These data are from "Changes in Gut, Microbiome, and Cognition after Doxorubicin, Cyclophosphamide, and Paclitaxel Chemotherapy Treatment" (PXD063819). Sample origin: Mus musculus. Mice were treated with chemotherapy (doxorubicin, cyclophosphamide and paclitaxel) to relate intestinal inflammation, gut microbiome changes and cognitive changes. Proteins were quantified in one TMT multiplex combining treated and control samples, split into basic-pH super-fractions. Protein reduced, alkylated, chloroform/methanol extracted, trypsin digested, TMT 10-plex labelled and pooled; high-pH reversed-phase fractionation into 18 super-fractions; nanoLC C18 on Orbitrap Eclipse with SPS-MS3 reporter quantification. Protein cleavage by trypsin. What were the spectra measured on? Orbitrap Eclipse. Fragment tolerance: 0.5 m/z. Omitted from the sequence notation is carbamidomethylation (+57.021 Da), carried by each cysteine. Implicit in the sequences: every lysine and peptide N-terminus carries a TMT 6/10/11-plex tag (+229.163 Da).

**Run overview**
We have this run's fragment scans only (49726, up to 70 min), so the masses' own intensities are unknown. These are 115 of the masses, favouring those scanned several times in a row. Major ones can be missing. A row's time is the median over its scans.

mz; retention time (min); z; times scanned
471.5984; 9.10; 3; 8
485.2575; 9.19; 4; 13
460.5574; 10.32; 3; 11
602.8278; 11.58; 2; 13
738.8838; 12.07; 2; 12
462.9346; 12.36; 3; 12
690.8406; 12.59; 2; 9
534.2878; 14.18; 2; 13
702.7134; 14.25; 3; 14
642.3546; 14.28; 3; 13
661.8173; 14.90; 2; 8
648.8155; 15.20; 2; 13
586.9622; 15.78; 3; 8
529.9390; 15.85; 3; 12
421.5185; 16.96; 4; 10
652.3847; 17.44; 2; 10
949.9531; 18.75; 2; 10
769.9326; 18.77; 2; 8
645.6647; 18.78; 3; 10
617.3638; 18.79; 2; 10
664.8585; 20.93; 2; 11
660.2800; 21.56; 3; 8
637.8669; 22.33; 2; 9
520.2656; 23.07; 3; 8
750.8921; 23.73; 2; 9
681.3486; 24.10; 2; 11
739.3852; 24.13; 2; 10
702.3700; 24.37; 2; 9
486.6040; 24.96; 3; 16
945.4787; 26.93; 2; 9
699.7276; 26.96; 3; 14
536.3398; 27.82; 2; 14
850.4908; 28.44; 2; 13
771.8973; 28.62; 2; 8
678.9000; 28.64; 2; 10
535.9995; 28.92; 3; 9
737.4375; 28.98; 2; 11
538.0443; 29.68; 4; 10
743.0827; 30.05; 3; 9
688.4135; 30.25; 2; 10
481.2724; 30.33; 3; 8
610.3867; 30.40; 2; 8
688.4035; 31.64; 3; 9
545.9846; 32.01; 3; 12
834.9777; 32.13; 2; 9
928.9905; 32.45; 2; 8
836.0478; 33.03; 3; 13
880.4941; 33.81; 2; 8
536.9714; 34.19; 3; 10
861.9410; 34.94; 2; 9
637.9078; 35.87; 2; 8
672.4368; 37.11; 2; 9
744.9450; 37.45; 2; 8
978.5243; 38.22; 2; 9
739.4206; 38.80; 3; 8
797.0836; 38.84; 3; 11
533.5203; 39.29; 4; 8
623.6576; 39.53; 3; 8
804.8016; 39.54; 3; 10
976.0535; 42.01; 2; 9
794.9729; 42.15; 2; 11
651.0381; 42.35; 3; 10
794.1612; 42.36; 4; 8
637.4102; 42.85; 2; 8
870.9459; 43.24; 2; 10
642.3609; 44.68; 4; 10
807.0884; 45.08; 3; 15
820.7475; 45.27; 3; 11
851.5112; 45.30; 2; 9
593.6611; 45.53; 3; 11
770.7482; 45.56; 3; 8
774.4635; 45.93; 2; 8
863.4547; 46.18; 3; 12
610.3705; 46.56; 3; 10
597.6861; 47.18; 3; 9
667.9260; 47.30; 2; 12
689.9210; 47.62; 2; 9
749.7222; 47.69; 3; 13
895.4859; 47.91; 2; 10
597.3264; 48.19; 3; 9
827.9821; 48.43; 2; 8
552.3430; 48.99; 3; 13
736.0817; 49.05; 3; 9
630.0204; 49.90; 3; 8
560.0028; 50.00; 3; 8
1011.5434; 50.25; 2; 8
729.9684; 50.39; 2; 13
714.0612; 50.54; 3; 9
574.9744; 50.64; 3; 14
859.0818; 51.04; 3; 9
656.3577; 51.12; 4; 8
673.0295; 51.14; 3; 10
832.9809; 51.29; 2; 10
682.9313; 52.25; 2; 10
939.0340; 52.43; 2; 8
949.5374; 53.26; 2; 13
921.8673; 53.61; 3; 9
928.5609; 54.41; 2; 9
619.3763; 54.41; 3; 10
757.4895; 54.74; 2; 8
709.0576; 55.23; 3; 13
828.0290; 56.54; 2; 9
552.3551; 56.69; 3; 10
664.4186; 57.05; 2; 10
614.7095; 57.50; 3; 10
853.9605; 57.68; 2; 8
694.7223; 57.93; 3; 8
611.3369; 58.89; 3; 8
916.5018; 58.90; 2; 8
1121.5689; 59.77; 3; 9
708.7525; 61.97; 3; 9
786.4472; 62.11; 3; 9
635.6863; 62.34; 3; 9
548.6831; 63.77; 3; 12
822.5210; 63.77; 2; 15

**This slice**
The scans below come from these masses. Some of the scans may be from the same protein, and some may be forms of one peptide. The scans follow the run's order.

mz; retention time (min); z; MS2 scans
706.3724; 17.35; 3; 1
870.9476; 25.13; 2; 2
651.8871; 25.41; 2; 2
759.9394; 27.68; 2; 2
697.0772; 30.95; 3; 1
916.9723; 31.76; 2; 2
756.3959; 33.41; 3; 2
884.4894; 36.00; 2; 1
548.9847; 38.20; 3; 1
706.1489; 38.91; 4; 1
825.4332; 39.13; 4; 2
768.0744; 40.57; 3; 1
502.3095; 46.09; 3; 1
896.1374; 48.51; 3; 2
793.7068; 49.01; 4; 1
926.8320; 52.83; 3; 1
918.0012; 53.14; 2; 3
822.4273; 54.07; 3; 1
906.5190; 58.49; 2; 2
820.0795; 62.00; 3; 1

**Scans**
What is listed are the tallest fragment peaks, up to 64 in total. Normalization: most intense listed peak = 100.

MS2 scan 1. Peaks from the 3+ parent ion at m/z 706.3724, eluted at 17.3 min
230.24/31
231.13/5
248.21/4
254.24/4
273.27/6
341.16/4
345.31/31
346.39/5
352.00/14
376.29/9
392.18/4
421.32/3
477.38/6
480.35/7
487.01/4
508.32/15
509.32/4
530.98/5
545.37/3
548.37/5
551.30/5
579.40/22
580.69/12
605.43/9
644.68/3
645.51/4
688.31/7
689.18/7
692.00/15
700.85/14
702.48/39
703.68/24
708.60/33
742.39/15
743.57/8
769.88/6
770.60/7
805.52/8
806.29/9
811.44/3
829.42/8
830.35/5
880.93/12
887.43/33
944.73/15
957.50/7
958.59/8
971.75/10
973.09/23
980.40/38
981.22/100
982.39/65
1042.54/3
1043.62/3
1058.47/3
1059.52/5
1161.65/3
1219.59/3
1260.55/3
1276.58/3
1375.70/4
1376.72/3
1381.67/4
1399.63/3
Peak labels: 376.29 is y_1+, 477.38 is y_2+, 548.37 is y_3+, 605.43 is y_4+, 702.48 is y_5+, 352.00 is y_5++, 487.01 is y_8++, 1059.52 is y_9+, 580.69 is y_10++, 1375.70 is y_12+, 769.88 is y_13++, 805.52 is y_14++, 887.43 is y_15++, 345.31 is b_1+, 508.32 is b_2+, 579.40 is b_3+, 742.39 is b_4+, 829.42 is b_5+, 957.50 is b_6+, 1058.47 is b_7+, 708.60 is b_11++, 811.44 is b_5-H2O+, 480.35 is a_2+, 551.30 is a_3+, 700.85 is precursor-H2O+++, 509.32 is b_2+ isotope, 743.57 is b_4+ isotope, 830.35 is b_5+ isotope, 1376.72 is y_12+ isotope
ID: DYAYSQTSGGRPGATK (99%)

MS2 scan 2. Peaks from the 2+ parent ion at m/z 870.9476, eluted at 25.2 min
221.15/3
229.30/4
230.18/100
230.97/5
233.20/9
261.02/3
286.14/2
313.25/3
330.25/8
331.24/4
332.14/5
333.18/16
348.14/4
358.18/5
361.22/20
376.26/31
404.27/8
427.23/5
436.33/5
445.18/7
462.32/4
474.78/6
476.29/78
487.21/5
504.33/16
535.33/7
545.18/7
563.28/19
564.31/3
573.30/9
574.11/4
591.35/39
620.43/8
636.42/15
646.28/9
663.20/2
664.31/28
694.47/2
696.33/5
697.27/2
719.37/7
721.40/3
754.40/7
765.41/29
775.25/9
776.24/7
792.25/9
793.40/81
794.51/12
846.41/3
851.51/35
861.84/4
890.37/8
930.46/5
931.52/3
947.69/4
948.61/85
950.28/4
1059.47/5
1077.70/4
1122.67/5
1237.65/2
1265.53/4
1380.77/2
Peak labels: 376.26 is y_1+, 504.33 is y_2+, 591.35 is y_3+, 754.40 is y_4+, 851.51 is y_5+, 948.61 is y_6+, 474.78 is y_6++, 1077.70 is y_7+, 1380.77 is y_10+, 361.22 is b_1+, 476.29 is b_2+, 563.28 is b_3+, 664.31 is b_4+, 793.40 is b_5+, 890.37 is b_6+, 1237.65 is b_9+, 358.18 is y_1-H2O+, 573.30 is y_3-H2O+, 930.46 is y_6-H2O+, 1059.47 is y_7-H2O+, 545.18 is b_3-H2O+, 646.28 is b_4-H2O+, 775.25 is b_5-H2O+, 333.18 is a_1+, 535.33 is a_3+, 636.42 is a_4+, 765.41 is a_5+, 564.31 is b_3+ isotope, 574.11 is y_3-H2O+ isotope, 794.51 is b_5+ isotope
ID: MDSTEPPYSQK (99%)

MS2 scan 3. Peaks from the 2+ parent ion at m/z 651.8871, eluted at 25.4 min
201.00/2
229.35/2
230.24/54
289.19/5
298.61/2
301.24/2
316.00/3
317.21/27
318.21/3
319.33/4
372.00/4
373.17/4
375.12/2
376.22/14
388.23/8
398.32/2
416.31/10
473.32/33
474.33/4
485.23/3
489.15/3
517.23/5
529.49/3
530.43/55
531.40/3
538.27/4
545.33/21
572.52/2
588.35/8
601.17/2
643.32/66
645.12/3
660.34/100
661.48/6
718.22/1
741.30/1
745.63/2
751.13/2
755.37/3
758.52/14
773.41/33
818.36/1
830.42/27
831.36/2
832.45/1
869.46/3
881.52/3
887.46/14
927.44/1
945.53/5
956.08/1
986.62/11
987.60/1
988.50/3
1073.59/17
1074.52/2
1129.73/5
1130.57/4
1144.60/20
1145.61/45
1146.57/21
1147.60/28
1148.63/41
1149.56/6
Peak labels: 376.22 is y_1+, 473.32 is y_2+, 530.43 is y_3+, 758.52 is y_5+, 887.46 is y_6+, 986.62 is y_7+, 317.21 is b_1+, 416.31 is b_2+, 545.33 is b_3+, 660.34 is b_4+, 773.41 is b_5+, 830.42 is b_6+, 927.44 is b_7+, 869.46 is y_6-H2O+, 398.32 is b_2-H2O+, 755.37 is b_5-H2O+, 289.19 is a_1+, 388.23 is a_2+, 517.23 is a_3+, 474.33 is y_2+ isotope, 531.40 is y_3+ isotope, 661.48 is b_4+ isotope, 831.36 is b_6+ isotope, 987.60 is y_7+ isotope
ID: SVEDIGPK (99%)

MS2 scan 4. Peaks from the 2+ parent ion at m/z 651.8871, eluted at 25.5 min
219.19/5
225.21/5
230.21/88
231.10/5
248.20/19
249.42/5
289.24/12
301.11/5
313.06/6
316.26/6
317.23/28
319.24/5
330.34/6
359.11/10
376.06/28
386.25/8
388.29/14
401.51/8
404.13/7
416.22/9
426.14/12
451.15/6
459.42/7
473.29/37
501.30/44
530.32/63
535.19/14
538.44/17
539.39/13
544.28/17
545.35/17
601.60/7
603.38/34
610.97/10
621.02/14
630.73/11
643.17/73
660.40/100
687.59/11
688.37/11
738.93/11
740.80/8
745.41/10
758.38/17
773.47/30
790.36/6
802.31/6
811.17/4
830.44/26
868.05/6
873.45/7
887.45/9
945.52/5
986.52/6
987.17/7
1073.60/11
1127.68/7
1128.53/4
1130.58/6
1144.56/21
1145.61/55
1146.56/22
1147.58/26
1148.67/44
The same precursor as scan 3 and at about the same time. The peaks in common include that scan's b_5+, b_6+, y_1+, y_2+, y_3+, y_5+, y_6+ and y_7+.
Peak labels: 376.06 is y_1+, 473.29 is y_2+, 530.32 is y_3+, 758.38 is y_5+, 887.45 is y_6+, 986.52 is y_7+, 317.23 is b_1+, 416.22 is b_2+, 545.35 is b_3+, 660.40 is b_4+, 773.47 is b_5+, 830.44 is b_6+, 289.24 is a_1+, 388.29 is a_2+, 745.41 is a_5+
ID: SVEDIGPK (99%)

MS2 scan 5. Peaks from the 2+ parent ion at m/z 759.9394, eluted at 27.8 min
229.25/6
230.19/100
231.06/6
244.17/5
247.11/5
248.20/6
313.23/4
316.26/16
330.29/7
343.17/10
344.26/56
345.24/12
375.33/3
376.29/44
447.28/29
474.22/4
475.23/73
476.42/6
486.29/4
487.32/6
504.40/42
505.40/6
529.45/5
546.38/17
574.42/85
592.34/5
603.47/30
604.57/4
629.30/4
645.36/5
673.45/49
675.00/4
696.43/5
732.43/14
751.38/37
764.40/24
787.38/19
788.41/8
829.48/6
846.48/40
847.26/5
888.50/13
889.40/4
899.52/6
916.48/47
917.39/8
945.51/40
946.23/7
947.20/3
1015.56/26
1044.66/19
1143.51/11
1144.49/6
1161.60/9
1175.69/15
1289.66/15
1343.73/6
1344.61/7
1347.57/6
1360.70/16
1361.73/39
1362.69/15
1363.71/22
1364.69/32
Peak labels: 376.29 is y_1+, 504.40 is y_2+, 603.47 is y_3+, 732.43 is y_4+, 846.48 is y_5+, 945.51 is y_6+, 1044.66 is y_7+, 1175.69 is y_8+, 344.26 is b_1+, 475.23 is b_2+, 574.42 is b_3+, 673.45 is b_4+, 787.38 is b_5+, 916.48 is b_6+, 1015.56 is b_7+, 1143.51 is b_8+, 486.29 is y_2-H2O+, 487.32 is y_2-NH3+, 829.48 is y_5-NH3+, 899.52 is b_6-NH3+, 316.26 is a_1+, 447.28 is a_2+, 546.38 is a_3+, 645.36 is a_4+, 888.50 is a_6+, 751.38 is precursor-H2O++, 476.42 is b_2+ isotope, 505.40 is y_2+ isotope, 604.57 is y_3+ isotope, 788.41 is b_5+ isotope, 917.39 is b_6+ isotope, 1144.49 is b_8+ isotope
ID: NMVVNEVQK (99%)

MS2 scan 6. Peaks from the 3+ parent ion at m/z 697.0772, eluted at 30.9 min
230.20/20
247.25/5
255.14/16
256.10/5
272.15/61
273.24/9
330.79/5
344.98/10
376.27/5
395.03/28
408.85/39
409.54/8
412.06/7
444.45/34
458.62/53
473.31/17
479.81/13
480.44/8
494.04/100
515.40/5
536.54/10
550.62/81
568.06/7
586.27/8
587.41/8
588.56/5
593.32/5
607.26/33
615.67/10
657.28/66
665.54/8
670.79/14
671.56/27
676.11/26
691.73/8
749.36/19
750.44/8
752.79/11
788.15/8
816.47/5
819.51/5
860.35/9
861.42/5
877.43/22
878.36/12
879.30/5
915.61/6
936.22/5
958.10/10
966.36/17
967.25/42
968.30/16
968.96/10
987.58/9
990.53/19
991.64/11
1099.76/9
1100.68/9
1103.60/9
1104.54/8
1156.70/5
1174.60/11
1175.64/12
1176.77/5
Peak labels: 272.15 is y_2+, 515.40 is y_4+, 586.27 is y_5+, 749.36 is y_6+, 877.43 is y_7+, 990.53 is y_8+, 1103.60 is y_9+, 1174.60 is y_10+, 344.98 is b_2++, 816.47 is b_3+, 408.85 is b_3++, 915.61 is b_4+, 458.62 is b_4++, 494.04 is b_5++, 1099.76 is b_6+, 550.62 is b_6++, 607.26 is b_7++, 670.79 is b_8++, 752.79 is b_9++, 788.15 is b_10++, 958.10 is b_13++, 255.14 is y_2-NH3+, 860.35 is y_7-NH3+, 1156.70 is y_10-H2O+, 750.44 is y_6+ isotope, 861.42 is y_7-NH3+ isotope, 878.36 is y_7+ isotope, 991.64 is y_8+ isotope, 1104.54 is y_9+ isotope
ID: KTQVALIQYANEPR (99%)

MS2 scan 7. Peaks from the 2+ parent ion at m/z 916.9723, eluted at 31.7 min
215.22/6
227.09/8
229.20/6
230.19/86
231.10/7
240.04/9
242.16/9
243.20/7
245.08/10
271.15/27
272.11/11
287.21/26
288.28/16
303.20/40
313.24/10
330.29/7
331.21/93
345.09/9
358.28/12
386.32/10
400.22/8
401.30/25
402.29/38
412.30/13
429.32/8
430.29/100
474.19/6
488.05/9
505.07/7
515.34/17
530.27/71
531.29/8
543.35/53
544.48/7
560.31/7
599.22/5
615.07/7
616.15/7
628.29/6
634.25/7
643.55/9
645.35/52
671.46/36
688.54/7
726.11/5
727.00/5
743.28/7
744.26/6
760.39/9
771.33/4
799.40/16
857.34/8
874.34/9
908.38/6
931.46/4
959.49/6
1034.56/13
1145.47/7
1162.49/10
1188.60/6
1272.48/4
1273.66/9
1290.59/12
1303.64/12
Peak labels: 401.30 is y_3+, 530.27 is y_4+, 645.35 is y_5+, 760.39 is y_6+, 874.34 is y_7+, 1034.56 is y_8+, 1162.49 is y_9+, 1290.59 is y_10+, 331.21 is b_1+, 430.29 is b_2+, 543.35 is b_3+, 671.46 is b_4+, 799.40 is b_5+, 959.49 is b_6+, 1188.60 is b_8+, 1303.64 is b_9+, 271.15 is y_2-NH3+, 628.29 is y_5-NH3+, 857.34 is y_7-NH3+, 1145.47 is y_9-NH3+, 1272.48 is y_10-H2O+, 412.30 is b_2-H2O+, 303.20 is a_1+, 402.29 is a_2+, 515.34 is a_3+, 931.46 is a_6+, 531.29 is y_4+ isotope, 544.48 is b_3+ isotope
ID: TVIQQCNDDEILR (99%)

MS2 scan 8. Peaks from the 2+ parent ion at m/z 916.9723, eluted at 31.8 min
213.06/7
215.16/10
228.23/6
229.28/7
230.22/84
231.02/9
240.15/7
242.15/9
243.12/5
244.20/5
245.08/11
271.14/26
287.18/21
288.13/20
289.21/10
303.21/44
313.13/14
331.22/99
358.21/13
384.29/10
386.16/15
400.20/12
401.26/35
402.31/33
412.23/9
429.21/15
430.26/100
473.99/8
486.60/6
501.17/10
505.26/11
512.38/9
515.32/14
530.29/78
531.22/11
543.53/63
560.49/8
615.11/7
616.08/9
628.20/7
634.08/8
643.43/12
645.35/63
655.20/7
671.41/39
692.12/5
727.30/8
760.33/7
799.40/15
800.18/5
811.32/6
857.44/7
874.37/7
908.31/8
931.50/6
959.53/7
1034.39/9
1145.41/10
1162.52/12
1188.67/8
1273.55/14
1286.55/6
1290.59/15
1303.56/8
Same precursor as scan 7 and at about the same time. Shared peaks include scan 7's y_3+, y_4+, y_5+, y_6+, y_7+, y_8+, y_9+ and y_10+.
Peak labels: 401.26 is y_3+, 530.29 is y_4+, 645.35 is y_5+, 760.33 is y_6+, 874.37 is y_7+, 1034.39 is y_8+, 1162.52 is y_9+, 1290.59 is y_10+, 331.22 is b_1+, 430.26 is b_2+, 543.53 is b_3+, 671.41 is b_4+, 799.40 is b_5+, 959.53 is b_6+, 1188.67 is b_8+, 1303.56 is b_9+, 271.14 is y_2-NH3+, 384.29 is y_3-NH3+, 512.38 is y_4-H2O+, 857.44 is y_7-NH3+, 1145.41 is y_9-NH3+, 1273.55 is y_10-NH3+, 412.23 is b_2-H2O+, 1286.55 is b_9-NH3+, 303.21 is a_1+, 515.32 is a_3+, 643.43 is a_4+, 931.50 is a_6+, 531.22 is y_4+ isotope
ID: TVIQQCNDDEILR (99%)

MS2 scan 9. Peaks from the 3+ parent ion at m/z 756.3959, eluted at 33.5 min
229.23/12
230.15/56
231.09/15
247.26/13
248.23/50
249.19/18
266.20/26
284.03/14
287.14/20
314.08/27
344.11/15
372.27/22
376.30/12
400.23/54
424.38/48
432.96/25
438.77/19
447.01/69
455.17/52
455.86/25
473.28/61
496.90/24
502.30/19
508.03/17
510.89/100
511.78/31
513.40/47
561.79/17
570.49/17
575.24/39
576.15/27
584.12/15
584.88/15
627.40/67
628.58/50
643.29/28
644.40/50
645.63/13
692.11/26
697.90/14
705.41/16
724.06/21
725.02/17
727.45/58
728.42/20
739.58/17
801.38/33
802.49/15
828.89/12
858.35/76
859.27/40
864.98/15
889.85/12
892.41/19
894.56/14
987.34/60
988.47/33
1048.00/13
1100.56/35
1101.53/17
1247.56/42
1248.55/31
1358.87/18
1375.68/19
Peak labels: 575.24 is y_6+, 801.38 is y_8+, 858.35 is y_9+, 987.34 is y_10+, 1100.56 is y_11+, 1247.56 is y_12+, 1375.68 is y_13+, 287.14 is b_1+, 400.23 is b_2+, 513.40 is b_3+, 627.40 is b_4+, 892.41 is b_6+, 447.01 is b_6++, 510.89 is b_7++, 705.41 is b_10++, 372.27 is a_2+, 802.49 is y_8+ isotope, 859.27 is y_9+ isotope, 988.47 is y_10+ isotope, 1101.53 is y_11+ isotope, 1248.55 is y_12+ isotope
ID: GILNQHQFLEGPEGTGNAR (99%)

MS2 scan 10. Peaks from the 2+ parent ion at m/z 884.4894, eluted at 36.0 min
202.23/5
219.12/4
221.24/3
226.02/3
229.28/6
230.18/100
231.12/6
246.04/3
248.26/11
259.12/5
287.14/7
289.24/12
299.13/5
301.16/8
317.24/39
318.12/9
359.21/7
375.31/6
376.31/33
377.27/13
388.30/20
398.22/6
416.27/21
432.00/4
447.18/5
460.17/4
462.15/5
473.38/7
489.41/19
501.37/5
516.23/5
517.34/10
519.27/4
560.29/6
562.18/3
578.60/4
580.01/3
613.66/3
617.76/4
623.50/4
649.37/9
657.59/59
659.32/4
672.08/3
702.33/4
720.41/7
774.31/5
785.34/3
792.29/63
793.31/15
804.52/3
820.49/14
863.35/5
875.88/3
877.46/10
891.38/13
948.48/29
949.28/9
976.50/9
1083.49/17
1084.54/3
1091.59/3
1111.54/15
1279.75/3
Peak labels: 376.31 is y_1+, 489.41 is y_2+, 560.29 is y_3+, 657.59 is y_4+, 820.49 is y_5+, 877.46 is y_6+, 976.50 is y_7+, 1091.59 is y_8+, 317.24 is b_1+, 416.27 is b_2+, 517.34 is b_3+, 792.29 is b_5+, 891.38 is b_6+, 948.48 is b_7+, 1111.54 is b_8+, 1279.75 is b_10+, 359.21 is y_1-NH3+, 398.22 is b_2-H2O+, 659.32 is b_4-H2O+, 774.31 is b_5-H2O+, 289.24 is a_1+, 388.30 is a_2+, 649.37 is a_4+, 1083.49 is a_8+, 793.31 is b_5+ isotope
ID: SVTCDVGYPALK (99%)

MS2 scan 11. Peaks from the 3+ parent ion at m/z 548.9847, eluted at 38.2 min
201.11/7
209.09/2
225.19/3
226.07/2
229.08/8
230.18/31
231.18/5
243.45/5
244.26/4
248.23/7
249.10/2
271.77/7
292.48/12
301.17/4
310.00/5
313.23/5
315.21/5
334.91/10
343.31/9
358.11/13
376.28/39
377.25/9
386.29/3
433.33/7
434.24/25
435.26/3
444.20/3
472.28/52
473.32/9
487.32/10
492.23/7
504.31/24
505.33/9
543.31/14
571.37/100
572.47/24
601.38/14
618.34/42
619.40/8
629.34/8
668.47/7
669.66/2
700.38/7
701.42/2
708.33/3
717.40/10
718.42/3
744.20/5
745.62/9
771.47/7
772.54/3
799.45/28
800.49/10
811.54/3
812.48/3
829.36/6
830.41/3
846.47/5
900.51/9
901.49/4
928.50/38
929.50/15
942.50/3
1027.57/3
Peak labels: 376.28 is y_1+, 504.31 is y_2+, 618.34 is y_3+, 717.40 is y_4+, 846.47 is y_5+, 343.31 is b_1+, 472.28 is b_2+, 668.47 is b_4+, 334.91 is b_4++, 799.45 is b_5+, 928.50 is b_6+, 1027.57 is b_7+, 487.32 is y_2-NH3+, 601.38 is y_3-NH3+, 700.38 is y_4-NH3+, 315.21 is a_1+, 571.37 is b_3+ or b_8++, 377.25 is y_1+ isotope, 473.32 is b_2+ isotope, 505.33 is y_2+ isotope, 619.40 is y_3+ isotope, 669.66 is b_4+ isotope, 701.42 is y_4-NH3+ isotope, 718.42 is y_4+ isotope, 800.49 is b_5+ isotope, 929.50 is b_6+ isotope
ID: LEVPMEVNQK (99%)

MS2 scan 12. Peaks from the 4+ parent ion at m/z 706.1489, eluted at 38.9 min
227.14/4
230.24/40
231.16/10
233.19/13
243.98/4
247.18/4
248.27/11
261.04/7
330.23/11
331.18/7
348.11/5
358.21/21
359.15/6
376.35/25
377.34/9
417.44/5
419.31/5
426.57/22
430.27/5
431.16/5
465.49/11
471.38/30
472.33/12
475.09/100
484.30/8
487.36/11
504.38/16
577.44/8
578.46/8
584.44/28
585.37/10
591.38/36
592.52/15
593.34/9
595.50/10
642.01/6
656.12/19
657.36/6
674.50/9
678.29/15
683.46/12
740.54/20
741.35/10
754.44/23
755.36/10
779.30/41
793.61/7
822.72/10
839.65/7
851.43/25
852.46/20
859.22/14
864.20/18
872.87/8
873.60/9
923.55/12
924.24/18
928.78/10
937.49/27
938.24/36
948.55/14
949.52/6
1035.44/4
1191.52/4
Relative to scan 2, the neutral mass is about 1080.69 Da heavier. Shared peaks include scan 2's y_1+, y_2+, y_3+, y_4+, y_5+, y_6+ and y_6++.
Peak labels: 376.35 is y_1+, 504.38 is y_2+, 591.38 is y_3+, 754.44 is y_4+, 851.43 is y_5+, 948.55 is y_6+, 475.09 is y_6++, 358.21 is b_1+, 471.38 is b_2+, 584.44 is b_3+, 683.46 is b_4+, 740.54 is b_5+, 839.65 is b_6+, 656.12 is b_8++, 779.30 is b_10++, 822.72 is b_11++, 872.87 is b_12++, 937.49 is b_13++, 487.36 is y_2-NH3+, 864.20 is b_12-H2O++, 928.78 is b_13-H2O++, 330.23 is a_1+, 359.15 is b_1+ isotope, 377.34 is y_1+ isotope, 472.33 is b_2+ isotope, 585.37 is b_3+ isotope, 592.52 is y_3+ isotope, 741.35 is b_5+ isotope, 755.36 is y_4+ isotope, 949.52 is y_6+ isotope
ID: QLIVGVNKMDSTEPPYSQK (99%)

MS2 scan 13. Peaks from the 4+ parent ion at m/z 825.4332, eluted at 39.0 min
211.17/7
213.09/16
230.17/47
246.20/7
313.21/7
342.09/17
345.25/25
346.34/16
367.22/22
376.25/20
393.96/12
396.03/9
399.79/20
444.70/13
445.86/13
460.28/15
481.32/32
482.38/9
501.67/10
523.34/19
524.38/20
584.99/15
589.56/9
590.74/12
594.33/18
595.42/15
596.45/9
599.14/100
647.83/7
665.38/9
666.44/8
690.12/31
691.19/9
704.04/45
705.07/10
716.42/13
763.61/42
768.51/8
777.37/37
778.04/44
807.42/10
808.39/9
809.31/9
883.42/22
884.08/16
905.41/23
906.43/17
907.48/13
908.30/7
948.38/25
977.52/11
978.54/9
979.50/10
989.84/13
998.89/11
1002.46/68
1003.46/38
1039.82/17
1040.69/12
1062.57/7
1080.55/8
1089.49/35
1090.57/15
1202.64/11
Peak labels: 246.20 is y_2+, 345.25 is y_3+, 460.28 is y_4+, 905.41 is y_8+, 1002.46 is y_9+, 1089.49 is y_10+, 1202.64 is y_11+, 367.22 is b_1+, 481.32 is b_2+, 599.14 is b_6++, 647.83 is b_7++, 704.04 is b_8++, 777.37 is b_9++, 883.42 is b_11++, 482.38 is b_2+ isotope, 1090.57 is y_10+ isotope
ID: HNPNFKPLFPDETTLSPSQTEDVAR (99%)

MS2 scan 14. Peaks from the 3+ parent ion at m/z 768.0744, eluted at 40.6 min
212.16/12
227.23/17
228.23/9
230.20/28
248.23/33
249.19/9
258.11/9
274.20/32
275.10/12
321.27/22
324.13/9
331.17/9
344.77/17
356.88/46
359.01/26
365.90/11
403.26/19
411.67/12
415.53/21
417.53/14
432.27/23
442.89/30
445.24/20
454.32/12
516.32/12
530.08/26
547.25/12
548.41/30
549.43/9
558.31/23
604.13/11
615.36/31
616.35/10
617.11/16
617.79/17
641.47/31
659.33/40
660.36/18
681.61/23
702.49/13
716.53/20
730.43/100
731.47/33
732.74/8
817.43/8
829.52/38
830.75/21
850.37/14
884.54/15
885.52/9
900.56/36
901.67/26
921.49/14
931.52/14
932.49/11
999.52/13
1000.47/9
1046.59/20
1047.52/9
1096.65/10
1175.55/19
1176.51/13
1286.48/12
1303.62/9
Peak labels: 274.20 is y_2+, 403.26 is y_3+, 516.32 is y_4+, 615.36 is y_5+, 817.43 is y_7+, 931.52 is y_8+, 1046.59 is y_9+, 1175.55 is y_10+, 1303.62 is y_11+, 445.24 is b_3+, 558.31 is b_4+, 659.33 is b_5+, 829.52 is b_7+, 900.56 is b_8+, 641.47 is b_5-H2O+, 365.90 is y_6++ or b_6++, 730.43 is y_6+ or b_6+, 999.52 is b_9+ or y_19-H2O++, 616.35 is y_5+ isotope, 660.36 is b_5+ isotope, 901.67 is b_8+ isotope, 1047.52 is y_9+ isotope, 1176.51 is y_10+ isotope
ID: GTGLTAVAVQEDNSDVIEVR (98%)

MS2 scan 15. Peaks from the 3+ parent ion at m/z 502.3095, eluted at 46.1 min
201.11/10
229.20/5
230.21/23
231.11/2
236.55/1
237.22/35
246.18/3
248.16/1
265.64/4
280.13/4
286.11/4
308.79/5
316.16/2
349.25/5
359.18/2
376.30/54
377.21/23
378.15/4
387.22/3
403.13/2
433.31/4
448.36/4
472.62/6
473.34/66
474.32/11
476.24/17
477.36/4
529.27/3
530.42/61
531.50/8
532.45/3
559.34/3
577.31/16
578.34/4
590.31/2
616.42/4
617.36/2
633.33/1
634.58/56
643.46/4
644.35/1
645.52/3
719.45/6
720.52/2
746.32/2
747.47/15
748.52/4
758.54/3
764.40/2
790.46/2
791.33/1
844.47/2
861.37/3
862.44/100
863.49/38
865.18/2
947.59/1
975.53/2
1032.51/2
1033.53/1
Peak labels: 376.30 is y_1+, 473.34 is y_2+, 237.22 is y_2++, 530.42 is y_3+, 643.46 is y_4+, 758.54 is y_5+, 476.24 is b_2+, 577.31 is b_3+, 634.58 is b_4+, 747.47 is b_5+, 862.44 is b_6+, 975.53 is b_7+, 1032.51 is b_8+, 559.34 is b_3-H2O+, 616.42 is b_4-H2O+, 349.25 is a_1+, 448.36 is a_2+, 474.32 is y_2+ isotope, 477.36 is b_2+ isotope, 531.50 is y_3+ isotope, 578.34 is b_3+ isotope, 617.36 is b_4-H2O+ isotope, 644.35 is y_4+ isotope, 748.52 is b_5+ isotope, 863.49 is b_6+ isotope, 1033.53 is b_8+ isotope
ID: FVTGLDIGPK (99%)

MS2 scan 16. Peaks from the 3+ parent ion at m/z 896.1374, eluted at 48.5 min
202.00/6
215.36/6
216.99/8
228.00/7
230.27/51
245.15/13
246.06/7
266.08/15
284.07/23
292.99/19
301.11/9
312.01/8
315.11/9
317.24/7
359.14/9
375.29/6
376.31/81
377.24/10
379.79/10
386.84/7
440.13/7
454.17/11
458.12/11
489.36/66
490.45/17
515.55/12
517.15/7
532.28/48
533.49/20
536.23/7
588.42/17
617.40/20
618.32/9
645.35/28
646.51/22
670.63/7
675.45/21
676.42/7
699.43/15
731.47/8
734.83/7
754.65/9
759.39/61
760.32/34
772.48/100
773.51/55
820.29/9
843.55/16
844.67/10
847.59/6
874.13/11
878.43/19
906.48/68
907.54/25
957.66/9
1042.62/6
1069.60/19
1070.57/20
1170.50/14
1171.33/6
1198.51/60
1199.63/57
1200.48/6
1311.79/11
Peak labels: 376.31 is y_1+, 489.36 is y_2+, 245.15 is y_2++, 588.42 is y_3+, 675.45 is y_4+, 772.48 is y_5+, 386.84 is y_5++, 843.55 is y_6+, 957.66 is y_7+, 317.24 is b_1+, 532.28 is b_3+, 645.35 is b_4+, 759.39 is b_5+, 906.48 is b_6+, 1198.51 is b_8+, 1311.79 is b_9+, 617.40 is a_4+, 731.47 is a_5+, 1069.60 is b_7+ or y_8-NH3+, 377.24 is y_1+ isotope, 490.45 is y_2+ isotope, 676.42 is y_4+ isotope, 760.32 is b_5+ isotope, 773.51 is y_5+ isotope, 844.67 is y_6+ isotope, 907.54 is b_6+ isotope, 1199.63 is b_8+ isotope
ID: STNINFYEISSDENAPSVIK (99%)

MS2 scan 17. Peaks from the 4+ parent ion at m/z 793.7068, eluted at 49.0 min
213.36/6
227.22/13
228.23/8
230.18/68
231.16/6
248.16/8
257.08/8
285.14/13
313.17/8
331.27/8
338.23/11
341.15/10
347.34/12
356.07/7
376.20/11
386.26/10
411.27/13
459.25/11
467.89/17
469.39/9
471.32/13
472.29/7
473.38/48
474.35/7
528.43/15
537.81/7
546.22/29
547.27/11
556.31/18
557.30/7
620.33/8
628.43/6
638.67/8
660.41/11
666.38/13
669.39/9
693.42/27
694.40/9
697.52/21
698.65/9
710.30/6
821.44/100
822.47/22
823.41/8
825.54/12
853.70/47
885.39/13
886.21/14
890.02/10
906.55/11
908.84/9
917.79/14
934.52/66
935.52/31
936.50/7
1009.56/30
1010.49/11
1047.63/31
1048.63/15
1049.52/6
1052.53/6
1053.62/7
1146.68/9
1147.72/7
Peak labels: 376.20 is y_1+, 473.38 is y_2+, 620.33 is y_3+, 885.39 is y_11++, 331.27 is b_1+, 459.25 is b_2+, 230.18 is b_2++, 546.22 is b_3+, 693.42 is b_4+, 347.34 is b_4++, 821.44 is b_5+, 934.52 is b_6+, 467.89 is b_6++, 1047.63 is b_7+, 1146.68 is b_8+, 906.55 is a_6+, 474.35 is y_2+ isotope, 547.27 is b_3+ isotope, 694.40 is b_4+ isotope, 822.47 is b_5+ isotope, 935.52 is b_6+ isotope, 1048.63 is b_7+ isotope, 1147.72 is b_8+ isotope
ID: TQSFQLIVQGAPELKPNEIM(+15.99)PK (99%)

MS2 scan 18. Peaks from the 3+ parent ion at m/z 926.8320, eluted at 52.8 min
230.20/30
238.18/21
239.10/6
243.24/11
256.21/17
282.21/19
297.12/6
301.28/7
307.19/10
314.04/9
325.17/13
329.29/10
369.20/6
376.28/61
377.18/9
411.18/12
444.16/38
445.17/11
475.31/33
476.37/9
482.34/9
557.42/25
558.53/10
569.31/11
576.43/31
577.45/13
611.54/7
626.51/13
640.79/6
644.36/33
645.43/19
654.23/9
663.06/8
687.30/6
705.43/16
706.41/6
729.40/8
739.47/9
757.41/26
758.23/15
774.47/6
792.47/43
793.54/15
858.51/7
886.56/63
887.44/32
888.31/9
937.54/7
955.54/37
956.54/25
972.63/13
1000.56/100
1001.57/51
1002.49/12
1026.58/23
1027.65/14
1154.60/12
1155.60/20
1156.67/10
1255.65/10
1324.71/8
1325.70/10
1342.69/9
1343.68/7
Peak labels: 376.28 is y_1+, 475.31 is y_2+, 238.18 is y_2++, 576.43 is y_3+, 705.43 is y_4+, 792.47 is y_5+, 955.54 is y_6+, 1026.58 is y_7+, 1155.60 is y_8+, 329.29 is b_1+, 444.16 is b_2+, 557.42 is b_3+, 644.36 is b_4+, 757.41 is b_5+, 886.56 is b_6+, 1000.56 is b_7+, 1154.60 is b_9+, 1255.65 is b_10+, 1342.69 is b_11+, 687.30 is y_4-H2O+, 774.47 is y_5-H2O+, 937.54 is y_6-H2O+, 739.47 is b_5-H2O+, 1324.71 is b_11-H2O+, 1325.70 is b_11-NH3+, 663.06 is b_11-H2O++, 301.28 is a_1+, 858.51 is a_6+, 377.18 is y_1+ isotope, 445.17 is b_2+ isotope, 476.37 is y_2+ isotope, 558.53 is b_3+ isotope, 577.45 is y_3+ isotope, 706.41 is y_4+ isotope, 758.23 is b_5+ isotope, 793.54 is y_5+ isotope, 887.44 is b_6+ isotope, 956.54 is y_6+ isotope, 1001.57 is b_7+ isotope, 1027.65 is y_7+ isotope, 1156.67 is y_8+ isotope, 1343.68 is b_11+ isotope
ID: VDISLENPGTSPALEAYSETVK (99%)

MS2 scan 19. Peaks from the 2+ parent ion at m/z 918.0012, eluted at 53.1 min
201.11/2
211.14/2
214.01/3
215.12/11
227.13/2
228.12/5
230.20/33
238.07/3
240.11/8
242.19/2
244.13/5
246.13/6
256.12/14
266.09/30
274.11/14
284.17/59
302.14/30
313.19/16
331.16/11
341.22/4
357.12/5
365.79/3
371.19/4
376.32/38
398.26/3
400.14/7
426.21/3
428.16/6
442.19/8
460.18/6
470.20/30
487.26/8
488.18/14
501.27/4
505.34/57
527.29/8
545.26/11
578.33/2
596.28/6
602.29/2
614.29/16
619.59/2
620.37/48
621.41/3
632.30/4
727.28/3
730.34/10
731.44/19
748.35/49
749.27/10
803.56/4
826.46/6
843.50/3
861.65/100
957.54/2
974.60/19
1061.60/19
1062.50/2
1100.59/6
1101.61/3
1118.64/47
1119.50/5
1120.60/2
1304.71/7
Peak labels: 331.16 is y_2+, 487.26 is y_8++, 620.37 is b_4+, 1304.71 is b_10+, 313.19 is y_2-H2O+, 426.21 is y_3-H2O+, 826.46 is y_7-H2O+, 731.44 is b_5-H2O+, 621.41 is b_4+ isotope
ID: SMTAELEELASIRR (75%); or something unlisted (25%)

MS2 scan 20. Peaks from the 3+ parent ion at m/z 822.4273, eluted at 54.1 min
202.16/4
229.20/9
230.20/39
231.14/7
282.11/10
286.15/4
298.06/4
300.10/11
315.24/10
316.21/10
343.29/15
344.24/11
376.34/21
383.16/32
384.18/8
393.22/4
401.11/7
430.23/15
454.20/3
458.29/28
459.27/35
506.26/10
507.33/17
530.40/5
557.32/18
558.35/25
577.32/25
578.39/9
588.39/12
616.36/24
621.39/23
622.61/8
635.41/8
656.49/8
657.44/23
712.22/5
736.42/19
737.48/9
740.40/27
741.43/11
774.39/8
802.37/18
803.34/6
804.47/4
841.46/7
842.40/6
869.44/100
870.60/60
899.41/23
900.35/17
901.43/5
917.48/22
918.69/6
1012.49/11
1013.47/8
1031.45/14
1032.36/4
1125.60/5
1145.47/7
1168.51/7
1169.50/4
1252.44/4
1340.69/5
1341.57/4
Peak labels: 376.34 is y_1+, 507.33 is y_2+, 621.39 is y_3+, 736.42 is y_4+, 899.41 is y_5+, 1012.49 is y_6+, 1125.60 is y_7+, 343.29 is b_1+, 506.26 is b_2+, 577.32 is b_3+, 740.40 is b_4+, 869.44 is b_5+, 1168.51 is b_8+, 635.41 is b_9++, 1340.69 is b_10+, 315.24 is a_1+, 841.46 is a_5+, 578.39 is b_3+ isotope, 737.48 is y_4+ isotope, 741.43 is b_4+ isotope, 870.60 is b_5+ isotope, 1013.47 is y_6+ isotope, 1169.50 is b_8+ isotope, 1341.57 is b_10+ isotope
ID: LYAYEPSDTALLYDNMK (99%)

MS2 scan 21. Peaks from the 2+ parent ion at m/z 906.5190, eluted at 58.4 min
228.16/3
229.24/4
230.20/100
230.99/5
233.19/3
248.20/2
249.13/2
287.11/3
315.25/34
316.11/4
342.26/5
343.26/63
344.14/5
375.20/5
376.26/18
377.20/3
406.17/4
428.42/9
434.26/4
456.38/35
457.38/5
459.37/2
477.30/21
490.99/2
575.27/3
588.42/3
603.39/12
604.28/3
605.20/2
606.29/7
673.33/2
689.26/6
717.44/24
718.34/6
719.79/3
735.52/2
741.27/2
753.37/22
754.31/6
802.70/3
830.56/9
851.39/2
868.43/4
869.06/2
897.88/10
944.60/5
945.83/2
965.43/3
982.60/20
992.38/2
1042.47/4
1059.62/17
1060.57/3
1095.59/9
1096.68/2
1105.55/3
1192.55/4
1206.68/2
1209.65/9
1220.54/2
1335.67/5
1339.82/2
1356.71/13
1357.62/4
Peak labels: 376.26 is y_1+, 477.30 is y_2+, 606.29 is y_3+, 753.37 is y_4+, 868.43 is y_5+, 982.60 is y_6+, 1095.59 is y_7+, 1209.65 is y_8+, 1356.71 is y_9+, 343.26 is b_1+, 456.38 is b_2+, 603.39 is b_3+, 717.44 is b_4+, 830.56 is b_5+, 944.60 is b_6+, 1059.62 is b_7+, 1206.68 is b_8+, 1335.67 is b_9+, 459.37 is y_2-H2O+, 588.42 is y_3-H2O+, 851.39 is y_5-NH3+, 965.43 is y_6-NH3+, 1192.55 is y_8-NH3+, 315.25 is a_1+, 428.42 is a_2+, 377.20 is y_1+ isotope, 457.38 is b_2+ isotope, 604.28 is b_3+ isotope, 718.34 is b_4+ isotope, 754.31 is y_4+ isotope, 1060.57 is b_7+ isotope, 1096.68 is y_7+ isotope, 1357.62 is y_9+ isotope
ID: IIFNLNDFETK (99%)

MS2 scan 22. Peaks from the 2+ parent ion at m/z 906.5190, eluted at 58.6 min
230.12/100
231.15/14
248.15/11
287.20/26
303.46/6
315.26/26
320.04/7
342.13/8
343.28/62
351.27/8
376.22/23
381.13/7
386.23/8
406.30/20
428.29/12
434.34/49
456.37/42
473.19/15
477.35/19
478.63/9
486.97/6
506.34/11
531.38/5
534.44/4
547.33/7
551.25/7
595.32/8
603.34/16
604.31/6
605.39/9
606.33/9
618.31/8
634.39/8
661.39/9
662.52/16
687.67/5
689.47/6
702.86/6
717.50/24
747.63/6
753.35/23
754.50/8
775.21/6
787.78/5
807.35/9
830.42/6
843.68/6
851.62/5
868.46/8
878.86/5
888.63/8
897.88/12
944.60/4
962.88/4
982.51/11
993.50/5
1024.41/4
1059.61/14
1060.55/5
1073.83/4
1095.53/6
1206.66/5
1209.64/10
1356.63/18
Same precursor as scan 21 and at about the same time. Recurring here: that scan's y_2+, y_3+, y_4+, y_5+, y_6+, y_7+, y_8+ and y_9+.
Peak labels: 376.22 is y_1+, 477.35 is y_2+, 606.33 is y_3+, 753.35 is y_4+, 868.46 is y_5+, 982.51 is y_6+, 1095.53 is y_7+, 1209.64 is y_8+, 605.39 is y_8++, 1356.63 is y_9+, 343.28 is b_1+, 456.37 is b_2+, 603.34 is b_3+, 717.50 is b_4+, 830.42 is b_5+, 944.60 is b_6+, 1059.61 is b_7+, 1206.66 is b_8+, 315.26 is a_1+, 428.29 is a_2+, 689.47 is a_4+, 604.31 is b_3+ isotope, 754.50 is y_4+ isotope, 1060.55 is b_7+ isotope
ID: IIFNLNDFETK (99%)

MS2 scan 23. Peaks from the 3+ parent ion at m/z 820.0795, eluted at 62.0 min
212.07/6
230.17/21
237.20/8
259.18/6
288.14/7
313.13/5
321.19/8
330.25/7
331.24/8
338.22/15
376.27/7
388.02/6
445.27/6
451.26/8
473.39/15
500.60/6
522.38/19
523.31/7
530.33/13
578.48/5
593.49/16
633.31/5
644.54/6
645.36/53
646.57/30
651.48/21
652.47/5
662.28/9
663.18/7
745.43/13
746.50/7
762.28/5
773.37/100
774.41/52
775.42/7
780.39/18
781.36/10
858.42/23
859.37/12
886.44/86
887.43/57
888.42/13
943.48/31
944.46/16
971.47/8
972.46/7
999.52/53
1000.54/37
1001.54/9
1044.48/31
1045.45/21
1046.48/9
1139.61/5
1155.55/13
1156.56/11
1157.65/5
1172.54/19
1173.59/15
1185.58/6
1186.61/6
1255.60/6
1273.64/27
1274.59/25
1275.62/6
Peak labels: 338.22 is y_2+, 451.26 is y_3+, 522.38 is y_4+, 651.48 is y_5+, 780.39 is y_6+, 943.48 is y_7+, 1044.48 is y_8+, 1172.54 is y_9+, 1273.64 is y_10+, 473.39 is b_2+, 530.33 is b_3+, 645.36 is b_4+, 773.37 is b_5+, 886.44 is b_6+, 999.52 is b_7+, 1185.58 is b_8+, 593.49 is b_8++, 321.19 is y_2-NH3+, 633.31 is y_5-H2O+, 1155.55 is y_9-NH3+, 1255.60 is y_10-H2O+, 259.18 is a_1+, 445.27 is a_2+, 745.43 is a_5+, 858.42 is a_6+, 523.31 is y_4+ isotope, 652.47 is y_5+ isotope, 774.41 is b_5+ isotope, 781.36 is y_6+ isotope, 887.43 is b_6+ isotope, 944.46 is y_7+ isotope, 1000.54 is b_7+ isotope, 1045.45 is y_8+ isotope, 1156.56 is y_9-NH3+ isotope, 1173.59 is y_9+ isotope, 1274.59 is y_10+ isotope
ID: GWGDQLIWTQTYEEALYR (99%)

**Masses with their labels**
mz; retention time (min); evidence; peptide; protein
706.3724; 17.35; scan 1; DYAYSQTSGGRPGATK; Itga2
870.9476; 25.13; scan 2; MDSTEPPYSQK; Eef1a1
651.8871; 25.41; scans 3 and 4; SVEDIGPK; Itga2
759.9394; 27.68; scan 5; NMVVNEVQK; Itga2
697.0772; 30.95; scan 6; KTQVALIQYANEPR; Itga2
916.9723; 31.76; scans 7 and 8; TVIQQCNDDEILR; Itga2
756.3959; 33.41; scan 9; GILNQHQFLEGPEGTGNAR; Itga2
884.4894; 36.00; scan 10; SVTCDVGYPALK; Itga2
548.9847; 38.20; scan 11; LEVPMEVNQK; Bcam
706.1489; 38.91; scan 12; QLIVGVNKMDSTEPPYSQK; Eef1a1
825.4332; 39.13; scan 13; HNPNFKPLFPDETTLSPSQTEDVAR; Susd2
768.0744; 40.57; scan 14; GTGLTAVAVQEDNSDVIEVR; Susd2
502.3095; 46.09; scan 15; FVTGLDIGPK; Itga2
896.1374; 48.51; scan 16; STNINFYEISSDENAPSVIK; Itga2
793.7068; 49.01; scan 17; TQSFQLIVQGAPELKPNEIM(+15.99)PK; Bcam
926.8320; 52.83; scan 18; VDISLENPGTSPALEAYSETVK; Itga2
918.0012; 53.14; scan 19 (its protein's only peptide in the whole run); SMTAELEELASIRR (uncertain); Shank3, if the peptide is right (rests on one peptide)
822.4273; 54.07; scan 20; LYAYEPSDTALLYDNMK; Agr2
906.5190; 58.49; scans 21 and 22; IIFNLNDFETK; Itga2
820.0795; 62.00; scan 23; GWGDQLIWTQTYEEALYR; Agr2

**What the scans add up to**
- Scans 1, 3, 4, 5, 6, 7, 8, 9, 10, 15, 16, 18, 21 and 22: 11 peptides of Integrin alpha-2 (Itga2, Q62469). These scans cover residues 195-229, 258-273, 291-303, 532-550, 725-733, 755-776, 870-881 and 940-967 of its 1178 residues.
- Scans 2 and 12: 2 peptides of Elongation factor 1-alpha 1 (Eef1a1, P10126). These scans cover residues 147-165 of its 462 residues.
- Scans 11 and 17: 2 peptides of Basal cell adhesion molecule (Bcam, Q9R069). These scans cover residues 185-194 and 431-452 of its 622 residues.
- Scans 13 and 14: 2 peptides of Sushi domain-containing protein 2 (Susd2, Q9DBX3). These scans cover residues 497-516 and 654-678 of its 820 residues.
- Scans 20 and 23: 2 peptides of Anterior gradient protein 2 homolog (Agr2, O88312). These scans cover residues 47-64 and 149-165 of its 175 residues.